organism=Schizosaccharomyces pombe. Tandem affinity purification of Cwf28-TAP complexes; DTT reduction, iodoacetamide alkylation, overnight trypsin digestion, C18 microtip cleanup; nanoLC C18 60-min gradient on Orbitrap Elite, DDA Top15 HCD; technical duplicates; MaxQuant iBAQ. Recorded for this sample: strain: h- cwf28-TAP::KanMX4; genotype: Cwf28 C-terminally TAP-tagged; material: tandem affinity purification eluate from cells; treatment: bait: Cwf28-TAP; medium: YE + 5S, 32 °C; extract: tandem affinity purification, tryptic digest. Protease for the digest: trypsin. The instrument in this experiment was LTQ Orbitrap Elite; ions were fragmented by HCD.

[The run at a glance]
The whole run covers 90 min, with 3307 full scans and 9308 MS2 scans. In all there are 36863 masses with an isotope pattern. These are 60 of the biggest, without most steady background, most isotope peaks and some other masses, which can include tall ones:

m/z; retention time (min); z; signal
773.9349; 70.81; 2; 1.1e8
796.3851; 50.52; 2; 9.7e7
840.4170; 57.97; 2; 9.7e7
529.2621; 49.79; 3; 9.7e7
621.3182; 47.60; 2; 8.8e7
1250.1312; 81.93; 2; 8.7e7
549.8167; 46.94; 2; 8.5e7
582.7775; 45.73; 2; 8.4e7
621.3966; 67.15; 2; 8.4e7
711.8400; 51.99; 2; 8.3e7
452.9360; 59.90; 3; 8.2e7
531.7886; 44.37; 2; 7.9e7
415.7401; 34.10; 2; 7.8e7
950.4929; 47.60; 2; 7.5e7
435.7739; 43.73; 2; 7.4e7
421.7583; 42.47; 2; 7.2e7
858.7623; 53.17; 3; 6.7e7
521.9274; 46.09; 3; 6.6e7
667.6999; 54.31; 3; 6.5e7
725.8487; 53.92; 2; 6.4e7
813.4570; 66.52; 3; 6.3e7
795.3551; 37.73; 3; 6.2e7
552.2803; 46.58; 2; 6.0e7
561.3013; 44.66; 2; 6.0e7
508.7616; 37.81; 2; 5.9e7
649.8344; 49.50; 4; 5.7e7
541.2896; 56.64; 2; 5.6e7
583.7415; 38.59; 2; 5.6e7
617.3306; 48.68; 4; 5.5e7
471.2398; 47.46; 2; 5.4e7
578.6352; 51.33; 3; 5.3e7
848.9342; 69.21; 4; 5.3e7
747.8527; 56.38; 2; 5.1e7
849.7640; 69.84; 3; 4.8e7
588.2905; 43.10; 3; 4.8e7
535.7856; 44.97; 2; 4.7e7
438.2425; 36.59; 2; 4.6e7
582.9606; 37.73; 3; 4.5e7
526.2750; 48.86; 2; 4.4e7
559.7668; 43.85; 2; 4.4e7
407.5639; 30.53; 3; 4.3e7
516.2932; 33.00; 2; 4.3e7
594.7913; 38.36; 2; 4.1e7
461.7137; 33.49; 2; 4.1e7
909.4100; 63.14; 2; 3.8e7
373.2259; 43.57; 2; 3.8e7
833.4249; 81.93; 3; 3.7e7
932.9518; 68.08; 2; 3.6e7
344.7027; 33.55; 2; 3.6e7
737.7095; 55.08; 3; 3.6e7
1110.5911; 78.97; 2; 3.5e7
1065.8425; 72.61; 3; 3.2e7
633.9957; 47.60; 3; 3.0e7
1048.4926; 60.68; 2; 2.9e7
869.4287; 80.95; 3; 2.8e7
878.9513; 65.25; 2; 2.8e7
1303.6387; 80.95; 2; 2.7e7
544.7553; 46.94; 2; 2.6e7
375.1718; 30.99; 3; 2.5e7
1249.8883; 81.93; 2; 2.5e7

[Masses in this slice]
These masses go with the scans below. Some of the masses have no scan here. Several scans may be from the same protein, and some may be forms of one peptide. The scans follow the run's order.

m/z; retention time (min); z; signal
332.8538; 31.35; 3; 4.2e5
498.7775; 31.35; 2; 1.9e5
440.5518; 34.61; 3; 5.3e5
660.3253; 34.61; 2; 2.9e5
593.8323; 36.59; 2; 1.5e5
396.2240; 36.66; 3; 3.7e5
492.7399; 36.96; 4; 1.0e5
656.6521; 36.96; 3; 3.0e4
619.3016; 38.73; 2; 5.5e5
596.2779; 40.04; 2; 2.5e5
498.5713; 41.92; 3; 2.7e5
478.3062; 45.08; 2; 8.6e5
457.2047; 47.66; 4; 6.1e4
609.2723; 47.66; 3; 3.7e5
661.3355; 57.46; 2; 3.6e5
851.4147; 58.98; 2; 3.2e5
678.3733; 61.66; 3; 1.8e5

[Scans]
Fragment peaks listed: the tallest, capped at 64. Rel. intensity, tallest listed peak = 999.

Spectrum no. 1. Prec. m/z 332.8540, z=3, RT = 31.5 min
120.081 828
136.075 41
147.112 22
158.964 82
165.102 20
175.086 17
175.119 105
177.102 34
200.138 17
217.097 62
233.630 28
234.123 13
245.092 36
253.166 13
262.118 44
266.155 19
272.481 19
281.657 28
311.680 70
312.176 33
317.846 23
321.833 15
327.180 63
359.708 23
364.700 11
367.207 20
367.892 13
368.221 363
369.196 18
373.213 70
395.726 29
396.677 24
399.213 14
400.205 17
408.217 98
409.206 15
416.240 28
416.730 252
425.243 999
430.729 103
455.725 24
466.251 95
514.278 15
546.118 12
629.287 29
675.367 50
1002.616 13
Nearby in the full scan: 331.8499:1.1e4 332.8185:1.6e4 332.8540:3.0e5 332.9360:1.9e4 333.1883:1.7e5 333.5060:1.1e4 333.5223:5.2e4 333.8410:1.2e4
Peak identities:
Imm-F	120.081
y1	175.119
y4^2	233.630
a2	234.123
b2-NH3	245.092
b2	262.118
b4^2	266.155
y5^2	311.680
y2	312.176
p-NH3^3	327.180
y6-NH3^2	359.708
y6^2	368.221
y3	369.196
y7-NH3^2	416.730
y7^2	425.243
y4	466.251
b4-NH3	514.278
Candidates: {"FNIRPGHR": "very strong"}

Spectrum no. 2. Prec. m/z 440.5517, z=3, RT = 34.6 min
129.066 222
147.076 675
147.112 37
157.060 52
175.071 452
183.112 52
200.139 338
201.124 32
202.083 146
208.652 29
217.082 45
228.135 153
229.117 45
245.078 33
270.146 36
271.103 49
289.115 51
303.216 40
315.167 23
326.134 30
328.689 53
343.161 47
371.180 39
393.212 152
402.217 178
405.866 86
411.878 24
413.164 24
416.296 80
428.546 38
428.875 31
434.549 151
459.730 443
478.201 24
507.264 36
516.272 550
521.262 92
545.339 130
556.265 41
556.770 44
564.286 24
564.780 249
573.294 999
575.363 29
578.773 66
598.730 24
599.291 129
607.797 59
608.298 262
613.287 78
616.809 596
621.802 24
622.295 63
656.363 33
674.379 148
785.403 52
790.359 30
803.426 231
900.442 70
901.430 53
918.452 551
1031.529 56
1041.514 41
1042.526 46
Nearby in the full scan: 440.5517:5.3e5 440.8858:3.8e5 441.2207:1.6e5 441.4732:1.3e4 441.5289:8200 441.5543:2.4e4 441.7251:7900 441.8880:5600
Peak identities:
a2	147.076
y1	147.112
b2-H2O	157.060
b2	175.071
y3-NH3^2	200.139
LD-CO internal	201.124
SN internal	202.083
y3^2	208.652
DE-CO internal	217.082
NL internal	228.135
LD internal	229.117
DE internal	245.078
b3-H2O	271.103
b3	289.115
y2	303.216
SNL internal	315.167
y5-H2O^2	328.689
NLD internal	343.161
y6-H2O^2	393.212
y6^2	402.217
y3	416.296
p-H2O^3	434.549
y7^2	459.730
y8-H2O^2	507.264
y8^2	516.272
y4	545.339
y9-H2O^2	564.286
y9-NH3^2	564.780
y9^2	573.294
y10-H2O^2	607.797
y10-NH3^2	608.298
y10^2	616.809
y5	674.379
y6	803.426
y7-H2O	900.442
y7-NH3	901.430
y7	918.452
y8	1031.529
Candidates: {"SSNLDEEELRK": "very strong"}

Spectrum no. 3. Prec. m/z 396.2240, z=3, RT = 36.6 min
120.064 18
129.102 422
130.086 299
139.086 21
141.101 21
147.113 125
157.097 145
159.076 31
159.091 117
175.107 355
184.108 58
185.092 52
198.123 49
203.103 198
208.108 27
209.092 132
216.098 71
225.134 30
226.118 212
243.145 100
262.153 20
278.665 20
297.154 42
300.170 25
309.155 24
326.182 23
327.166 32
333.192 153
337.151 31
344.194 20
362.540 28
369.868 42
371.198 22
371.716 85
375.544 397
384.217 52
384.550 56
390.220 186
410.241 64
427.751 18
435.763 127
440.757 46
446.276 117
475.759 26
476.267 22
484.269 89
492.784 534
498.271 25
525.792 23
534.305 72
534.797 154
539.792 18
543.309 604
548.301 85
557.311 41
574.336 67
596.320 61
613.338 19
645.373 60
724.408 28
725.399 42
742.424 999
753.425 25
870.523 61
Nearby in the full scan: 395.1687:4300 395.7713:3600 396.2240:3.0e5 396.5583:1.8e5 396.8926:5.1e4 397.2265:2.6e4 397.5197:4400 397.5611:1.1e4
Peak identities:
y1-H2O	129.102
y1-NH3	130.086
y1	147.113
Imm-W	159.091
a2	175.107
b2-H2O	185.092
b2	203.103
TN internal	216.098
NK internal	243.145
PAQ internal	297.154
LW internal	300.170
TNK-H2O internal	326.182
y2	333.192
TNK internal	344.194
y9^3	362.540
b7^2	371.198
y6^2	371.716
p-H2O^3	390.220
PAQL internal	410.241
y7^2	435.763
y3	446.276
y8-NH3^2	484.269
y8^2	492.784
y9-H2O^2	534.305
y9-NH3^2	534.797
y9^2	543.309
y4-NH3	557.311
y4	574.336
PAQLW internal	596.320
y5	645.373
y6-NH3	725.399
y6	742.424
y7	870.523
Candidates: {"TTNKPAQLWK": "very strong"}

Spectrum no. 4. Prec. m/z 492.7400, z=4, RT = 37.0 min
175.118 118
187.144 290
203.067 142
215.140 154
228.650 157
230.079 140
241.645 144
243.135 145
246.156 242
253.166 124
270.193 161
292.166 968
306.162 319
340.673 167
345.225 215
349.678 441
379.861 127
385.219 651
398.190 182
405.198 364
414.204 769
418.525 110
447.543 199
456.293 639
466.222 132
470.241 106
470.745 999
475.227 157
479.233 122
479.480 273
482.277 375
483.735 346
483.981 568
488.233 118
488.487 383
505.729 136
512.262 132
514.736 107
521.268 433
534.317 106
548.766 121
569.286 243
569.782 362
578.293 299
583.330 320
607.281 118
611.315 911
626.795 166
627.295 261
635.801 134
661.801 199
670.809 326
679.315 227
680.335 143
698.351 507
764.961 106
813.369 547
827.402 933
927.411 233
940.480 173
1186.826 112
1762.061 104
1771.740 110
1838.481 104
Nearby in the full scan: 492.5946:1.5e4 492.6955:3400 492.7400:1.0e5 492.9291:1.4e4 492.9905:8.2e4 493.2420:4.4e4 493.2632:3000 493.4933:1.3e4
Peak identities:
y1	175.118
TI-CO internal	187.144
SD internal	203.067
TI internal	215.140
DN internal	230.079
y4^2	241.645
IE internal	243.135
y2	246.156
b2-NH3	253.166
b2	270.193
y5^2	292.166
b5^2	306.162
b6-H2O^2	340.673
y3	345.225
b6^2	349.678
b3	385.219
b7-H2O^2	398.190
y7-H2O^2	405.198
y7^2	414.204
y8^2	470.745
b4	482.277
p-H2O^4	488.233
p-NH3^4	488.487
b9-H2O^2	505.729
y9-H2O^2	512.262
b9^2	514.736
y9^2	521.268
y10-H2O^2	569.286
y10-NH3^2	569.782
y10^2	578.293
y5	583.330
b5	611.315
b11-H2O^2	626.795
b11-NH3^2	627.295
b11^2	635.801
y12-NH3^2	670.809
y12^2	679.315
b6-H2O	680.335
b6	698.351
b7	813.369
y7	827.402
b8	927.411
y8	940.480
Candidates: {"IRDPESDNTIEDTHVAR": "very strong"}

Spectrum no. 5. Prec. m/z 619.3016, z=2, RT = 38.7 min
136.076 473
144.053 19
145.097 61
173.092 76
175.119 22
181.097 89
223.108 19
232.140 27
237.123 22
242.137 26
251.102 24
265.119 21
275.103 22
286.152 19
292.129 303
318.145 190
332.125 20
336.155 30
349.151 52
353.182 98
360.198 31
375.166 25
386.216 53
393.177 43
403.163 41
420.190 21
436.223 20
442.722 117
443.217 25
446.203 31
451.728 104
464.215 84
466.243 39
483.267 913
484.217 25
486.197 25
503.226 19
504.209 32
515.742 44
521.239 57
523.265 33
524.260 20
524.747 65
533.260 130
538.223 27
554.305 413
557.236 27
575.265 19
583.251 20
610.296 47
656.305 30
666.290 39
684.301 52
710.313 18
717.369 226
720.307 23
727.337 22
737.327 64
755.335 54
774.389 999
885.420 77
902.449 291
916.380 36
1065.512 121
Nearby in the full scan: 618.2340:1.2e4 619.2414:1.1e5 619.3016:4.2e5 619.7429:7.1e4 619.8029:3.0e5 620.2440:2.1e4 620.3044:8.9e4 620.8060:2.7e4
Peak identities:
Imm-Y	136.076
a2	145.097
b2	173.092
y1	175.119
TY-CO internal	237.123
TY internal	265.119
YQ internal	292.129
b3-H2O	318.145
b3	336.155
YQG internal	349.151
TYQ-H2O internal	375.166
y3	386.216
TYQ internal	393.177
QGYA internal	420.190
a4	436.223
y8-NH3^2	443.217
b4-H2O	446.203
y8^2	451.728
b4	464.215
y4-NH3	466.243
y4	483.267
b5-H2O	503.226
b5-NH3	504.209
b5	521.239
y9-NH3^2	524.747
y9^2	533.260
y5	554.305
y10-NH3^2	575.265
p-H2O^2	610.296
a6	656.305
b6-H2O	666.290
b6	684.301
y6	717.369
a7	727.337
b7-H2O	737.327
b7	755.335
y7	774.389
y8-NH3	885.420
y8	902.449
y9	1065.512
Candidates: {"ATYQGYAPPNR": "very strong"}

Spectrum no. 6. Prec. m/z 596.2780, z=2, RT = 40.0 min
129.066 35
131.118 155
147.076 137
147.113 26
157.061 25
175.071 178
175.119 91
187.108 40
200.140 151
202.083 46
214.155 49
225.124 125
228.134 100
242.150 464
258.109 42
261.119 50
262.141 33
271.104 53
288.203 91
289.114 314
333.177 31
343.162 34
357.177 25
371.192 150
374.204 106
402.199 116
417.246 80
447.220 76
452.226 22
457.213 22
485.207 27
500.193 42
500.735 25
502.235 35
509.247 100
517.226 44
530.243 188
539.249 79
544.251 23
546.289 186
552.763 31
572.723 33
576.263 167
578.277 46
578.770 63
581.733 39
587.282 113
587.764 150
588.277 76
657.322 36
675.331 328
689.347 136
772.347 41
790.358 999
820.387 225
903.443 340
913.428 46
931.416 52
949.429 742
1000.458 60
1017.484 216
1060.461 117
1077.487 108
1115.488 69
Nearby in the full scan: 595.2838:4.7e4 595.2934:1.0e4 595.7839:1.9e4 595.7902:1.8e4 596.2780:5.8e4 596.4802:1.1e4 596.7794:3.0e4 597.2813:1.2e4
Compared with scan 2, the neutral mass is about 128.09 Da lighter. The peaks in common include that scan's b2 and b3. Shifted by that mass: that scan's y2 to 175.119 (y1 here), y3 to 288.203 (y2 here), y4 to 417.246 (y3 here), y5 to 546.289 (y4 here), y6 to 675.331 (y5 here).
Peak identities:
a2	147.076
b2-H2O	157.061
b2	175.071
y1	175.119
NL-CO internal	200.140
SN internal	202.083
NL internal	228.134
a3	261.119
b3-H2O	271.104
y2	288.203
b3	289.114
NLD internal	343.162
a4	374.204
b4	402.199
y3	417.246
y7^2	452.226
y8-NH3^2	500.735
y8^2	509.247
b5	517.226
y9-NH3^2	544.251
y4	546.289
y9^2	552.763
p-NH3^2	587.764
y5-H2O	657.322
y5	675.331
y6-H2O	772.347
y6	790.358
y7	903.443
y8-NH3	1000.458
y8	1017.484
Candidates: {"SSNLDEEELR": "very strong"}

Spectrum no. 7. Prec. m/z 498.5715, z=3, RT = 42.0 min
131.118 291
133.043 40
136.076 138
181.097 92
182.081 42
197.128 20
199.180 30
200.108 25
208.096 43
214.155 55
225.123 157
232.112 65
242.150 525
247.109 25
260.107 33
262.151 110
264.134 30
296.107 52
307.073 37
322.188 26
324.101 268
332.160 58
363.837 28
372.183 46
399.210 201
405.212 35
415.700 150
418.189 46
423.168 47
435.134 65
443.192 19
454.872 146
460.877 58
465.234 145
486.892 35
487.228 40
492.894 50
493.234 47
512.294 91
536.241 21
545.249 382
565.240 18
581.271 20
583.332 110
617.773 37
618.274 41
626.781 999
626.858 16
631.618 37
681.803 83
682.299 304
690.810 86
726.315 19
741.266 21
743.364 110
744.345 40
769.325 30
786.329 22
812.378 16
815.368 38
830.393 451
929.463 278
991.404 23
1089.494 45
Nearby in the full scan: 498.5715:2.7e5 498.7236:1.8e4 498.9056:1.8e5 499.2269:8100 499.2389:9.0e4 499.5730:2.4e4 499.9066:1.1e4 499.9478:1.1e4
Peak identities:
Imm-C(cam)	133.043
Imm-Y	136.076
y3^2	200.108
a2	214.155
b2-NH3	225.123
C(+57.02)V-CO internal	232.112
b2	242.150
C(+57.02)V internal	260.107
y2	262.151
YC(+57.02)-CO internal	296.107
AIH internal	322.188
YC(+57.02) internal	324.101
y9^3	363.837
y6^2	372.183
y3	399.210
b3	405.212
y7^2	415.700
y10^3	418.189
YC(+57.02)V internal	423.168
y11^3	460.877
y8^2	465.234
p-NH3^3	492.894
y4	512.294
y9-H2O^2	536.241
y9^2	545.249
b4	565.240
y5	583.332
y10-H2O^2	617.773
y10-NH3^2	618.274
y10^2	626.781
y11-H2O^2	681.803
y11-NH3^2	682.299
y11^2	690.810
y6	743.364
y7-H2O	812.378
y7	830.393
y8	929.463
y9	1089.494
Candidates: {"LQYC(+57.02)VSC(+57.02)AIHSR": "very strong"}

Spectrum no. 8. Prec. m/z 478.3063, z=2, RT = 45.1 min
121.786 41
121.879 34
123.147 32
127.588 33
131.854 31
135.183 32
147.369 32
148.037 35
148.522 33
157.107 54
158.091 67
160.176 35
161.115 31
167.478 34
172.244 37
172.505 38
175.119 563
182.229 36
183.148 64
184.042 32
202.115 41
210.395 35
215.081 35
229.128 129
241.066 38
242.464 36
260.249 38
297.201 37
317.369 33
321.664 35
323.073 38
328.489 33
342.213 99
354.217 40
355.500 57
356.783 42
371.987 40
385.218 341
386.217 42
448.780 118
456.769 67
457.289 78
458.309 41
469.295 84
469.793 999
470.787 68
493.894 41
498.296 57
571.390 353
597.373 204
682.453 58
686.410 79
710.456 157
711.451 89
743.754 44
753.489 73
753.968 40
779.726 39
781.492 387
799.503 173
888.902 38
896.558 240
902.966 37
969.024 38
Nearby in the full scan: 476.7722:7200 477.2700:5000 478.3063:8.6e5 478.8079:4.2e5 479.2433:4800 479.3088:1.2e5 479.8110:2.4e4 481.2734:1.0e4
Peak identities:
y1-H2O	157.107
y1-NH3	158.091
y1	175.119
y2-NH3	229.128
y3-NH3	342.213
b3	385.218
y4	458.309
p-H2O^2	469.295
p-NH3^2	469.793
b4	498.296
y5	571.390
b5	597.373
y6	686.410
b6	710.456
b7	781.492
y7	799.503
Candidates: {"RIDLVLAR": "very strong"}

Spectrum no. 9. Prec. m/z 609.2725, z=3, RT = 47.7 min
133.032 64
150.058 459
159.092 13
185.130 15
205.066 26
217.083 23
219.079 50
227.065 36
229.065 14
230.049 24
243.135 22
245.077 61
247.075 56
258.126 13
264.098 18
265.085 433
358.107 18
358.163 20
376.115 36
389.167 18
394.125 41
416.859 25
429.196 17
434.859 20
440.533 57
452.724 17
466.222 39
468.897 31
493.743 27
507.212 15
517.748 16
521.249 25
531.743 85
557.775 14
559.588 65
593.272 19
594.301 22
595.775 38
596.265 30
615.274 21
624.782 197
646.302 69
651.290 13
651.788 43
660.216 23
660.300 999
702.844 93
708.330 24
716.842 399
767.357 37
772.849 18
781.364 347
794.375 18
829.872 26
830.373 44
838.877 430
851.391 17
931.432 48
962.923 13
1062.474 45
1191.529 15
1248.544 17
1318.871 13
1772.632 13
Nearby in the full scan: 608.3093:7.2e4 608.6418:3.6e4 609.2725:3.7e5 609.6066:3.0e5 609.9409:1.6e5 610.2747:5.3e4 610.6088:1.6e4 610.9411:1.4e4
Peak identities:
y1	150.058
Imm-W	159.092
AI internal	185.130
ED-CO internal	217.083
ED-H2O internal	227.065
IE internal	243.135
ED internal	245.077
y2-H2O	247.075
WA internal	258.126
y2	265.085
IED internal	358.163
y3-H2O	376.115
y3	394.125
AIED internal	429.196
b8^2	466.222
y4	507.212
b9^2	531.743
b5	594.301
b10^2	624.782
b11-H2O^2	651.290
b11-NH3^2	651.788
b11^2	660.300
b12-NH3^2	708.330
b12^2	716.842
b13-NH3^2	772.849
b13^2	781.364
b7	794.375
b14-H2O^2	829.872
b14-H2O^2 M+1	830.373
b14^2	838.877
b8	931.432
b9	1062.474
Candidates: {"KAQEHEAHMWAIEDM": "very strong"}

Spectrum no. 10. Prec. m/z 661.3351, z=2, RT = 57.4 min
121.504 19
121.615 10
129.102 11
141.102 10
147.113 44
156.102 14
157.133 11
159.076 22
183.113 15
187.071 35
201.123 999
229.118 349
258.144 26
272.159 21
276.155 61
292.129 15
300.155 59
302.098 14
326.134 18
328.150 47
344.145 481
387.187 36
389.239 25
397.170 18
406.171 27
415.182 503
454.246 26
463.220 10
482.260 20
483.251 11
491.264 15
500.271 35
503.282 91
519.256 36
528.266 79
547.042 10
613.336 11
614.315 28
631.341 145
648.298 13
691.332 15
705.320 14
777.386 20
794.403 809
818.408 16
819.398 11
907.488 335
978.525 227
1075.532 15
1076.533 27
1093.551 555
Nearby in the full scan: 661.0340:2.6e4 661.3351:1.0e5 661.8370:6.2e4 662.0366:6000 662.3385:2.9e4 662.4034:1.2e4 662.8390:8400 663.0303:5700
Peak identities:
y1-H2O	129.102
y1	147.113
DA-CO internal	159.076
DA internal	187.071
a2	201.123
b2	229.118
y2-H2O	258.144
y2	276.155
YQ internal	292.129
IDA internal	300.155
b3-H2O	326.134
b3	344.145
a4	387.187
y3	389.239
b4-H2O	397.170
YQN internal	406.171
b4	415.182
y7^2	454.246
DAIY internal	463.220
a5	500.271
y4	503.282
IYQN internal	519.256
b5	528.266
y5-NH3	614.315
y5	631.341
b6	691.332
y6	794.403
y7	907.488
y8	978.525
y9-H2O	1075.532
y9-NH3	1076.533
y9	1093.551
Candidates: {"DIDAIYQNIEK": "very strong"}

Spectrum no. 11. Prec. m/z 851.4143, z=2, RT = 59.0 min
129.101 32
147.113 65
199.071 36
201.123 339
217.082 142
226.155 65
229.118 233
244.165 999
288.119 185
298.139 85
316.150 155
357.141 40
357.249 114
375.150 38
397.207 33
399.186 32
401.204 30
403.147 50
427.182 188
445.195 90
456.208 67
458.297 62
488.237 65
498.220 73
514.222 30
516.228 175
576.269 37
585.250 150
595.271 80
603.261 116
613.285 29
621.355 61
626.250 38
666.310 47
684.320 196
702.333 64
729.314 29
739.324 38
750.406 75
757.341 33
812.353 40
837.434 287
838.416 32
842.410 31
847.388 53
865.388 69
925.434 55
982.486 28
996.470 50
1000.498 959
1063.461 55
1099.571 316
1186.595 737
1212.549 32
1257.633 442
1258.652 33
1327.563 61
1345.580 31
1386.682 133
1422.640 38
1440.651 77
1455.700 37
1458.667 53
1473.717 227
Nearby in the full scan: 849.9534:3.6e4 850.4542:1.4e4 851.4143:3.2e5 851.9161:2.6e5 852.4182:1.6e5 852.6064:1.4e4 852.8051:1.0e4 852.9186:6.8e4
Peak identities:
y1-H2O	129.101
y1	147.113
SE-H2O internal	199.071
a2	201.123
SE internal	217.082
y2-H2O	226.155
b2	229.118
y2	244.165
SEA internal	288.119
b3-H2O	298.139
b3	316.150
y3	357.249
SEAS internal	375.150
LSEA internal	401.204
b4-H2O	427.182
b4	445.195
y4	458.297
a5	488.237
b5-H2O	498.220
b5	516.228
b6-H2O	585.250
b6	603.261
y5	621.355
b7-H2O	684.320
b7	702.333
y6	750.406
y7	837.434
p-H2O^2	842.410
b8-H2O	847.388
b8	865.388
y8-H2O	982.486
y8	1000.498
b10-H2O	1063.461
y9	1099.571
y10	1186.595
y11	1257.633
b12-H2O	1327.563
b12	1345.580
y12	1386.682
b13-H2O	1440.651
y13-H2O	1455.700
b13	1458.667
y13	1473.717
Candidates: {"DLSEASVYSEYTIPK": "very strong"}

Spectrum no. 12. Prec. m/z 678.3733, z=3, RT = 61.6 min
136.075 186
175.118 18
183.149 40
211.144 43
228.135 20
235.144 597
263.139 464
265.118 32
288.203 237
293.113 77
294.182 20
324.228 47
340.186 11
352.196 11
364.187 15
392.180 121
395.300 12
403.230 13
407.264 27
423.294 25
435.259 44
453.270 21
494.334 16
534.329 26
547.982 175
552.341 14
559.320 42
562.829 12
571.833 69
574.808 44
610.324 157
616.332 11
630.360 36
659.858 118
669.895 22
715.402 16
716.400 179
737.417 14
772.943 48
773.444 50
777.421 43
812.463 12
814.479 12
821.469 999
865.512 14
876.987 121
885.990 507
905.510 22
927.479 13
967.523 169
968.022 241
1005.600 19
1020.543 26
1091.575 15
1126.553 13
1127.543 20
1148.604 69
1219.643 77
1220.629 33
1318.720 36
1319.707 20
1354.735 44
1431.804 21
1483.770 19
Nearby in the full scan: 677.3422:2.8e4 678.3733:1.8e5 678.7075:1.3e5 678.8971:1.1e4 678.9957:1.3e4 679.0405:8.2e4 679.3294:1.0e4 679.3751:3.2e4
Peak identities:
Imm-Y	136.075
y1	175.118
PI-CO internal	183.149
PI internal	211.144
VAG internal	228.135
a2	235.144
b2	263.139
YE-CO internal	265.118
y2	288.203
YE internal	293.113
PIL internal	324.228
EPI internal	340.186
a3	364.187
b3	392.180
y3	403.230
PILV internal	423.294
EPIL internal	453.270
PILVA internal	494.334
y16^3	547.982
y5	559.320
y11^2	574.808
y12^2	610.324
y6	630.360
y13^2	659.858
b6	715.402
y14^2	716.400
y15^2	772.943
y15^2 M+1	773.444
y7	777.421
y16-H2O^2	812.463
y16^2	821.469
y17-H2O^2	876.987
y17^2	885.990
y18^2	967.523
y18^2 M+1	968.022
y9	1020.543
y10	1091.575
y11	1148.604
y12	1219.643
y13	1318.720
y14	1431.804
Candidates: {"VYEPILVAGADKFAGVDIR": "very strong"}

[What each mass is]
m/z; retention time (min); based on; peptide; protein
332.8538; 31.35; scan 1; FNIRPGHR; cwf26
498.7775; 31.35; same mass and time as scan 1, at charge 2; FNIRPGHR; cwf26
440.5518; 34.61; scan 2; SSNLDEEELRK; cwf26
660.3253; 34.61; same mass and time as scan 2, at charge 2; SSNLDEEELRK; cwf26
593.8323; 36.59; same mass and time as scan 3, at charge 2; TTNKPAQLWK; cwf26
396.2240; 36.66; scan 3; TTNKPAQLWK; cwf26
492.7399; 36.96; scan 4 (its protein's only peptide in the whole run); IRDPESDNTIEDTHVAR; SPAC1F5.05c (rests on one peptide)
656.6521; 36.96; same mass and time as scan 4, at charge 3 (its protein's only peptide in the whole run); IRDPESDNTIEDTHVAR; SPAC1F5.05c (rests on one peptide)
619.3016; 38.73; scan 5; ATYQGYAPPNR; cwf26
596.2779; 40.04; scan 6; SSNLDEEELR; cwf26
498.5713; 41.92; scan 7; LQYC(+57.02)VSC(+57.02)AIHSR; rps2602
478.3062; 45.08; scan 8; RIDLVLAR; cwf26
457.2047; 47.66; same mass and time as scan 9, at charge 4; KAQEHEAHMWAIEDM; cwf26
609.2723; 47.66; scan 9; KAQEHEAHMWAIEDM; cwf26
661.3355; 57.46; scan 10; DIDAIYQNIEK; cwf26
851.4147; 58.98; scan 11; DLSEASVYSEYTIPK; rps2602
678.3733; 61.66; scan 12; VYEPILVAGADKFAGVDIR; rps1601

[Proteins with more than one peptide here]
- Scans 1, 2, 3, 5, 6, 8, 9 and 10: 8 peptides of Pre-mRNA-splicing factor cwf26 (cwf26, O94417). These scans cover residues 75-95, 141-151, 164-171, 252-270 and 292-306 of its 306 residues.
- Scans 7 and 11: 2 peptides of Small ribosomal subunit protein eS26B (rps2602, Q9UTG4). These scans cover residues 52-66 and 71-82 of its 119 residues.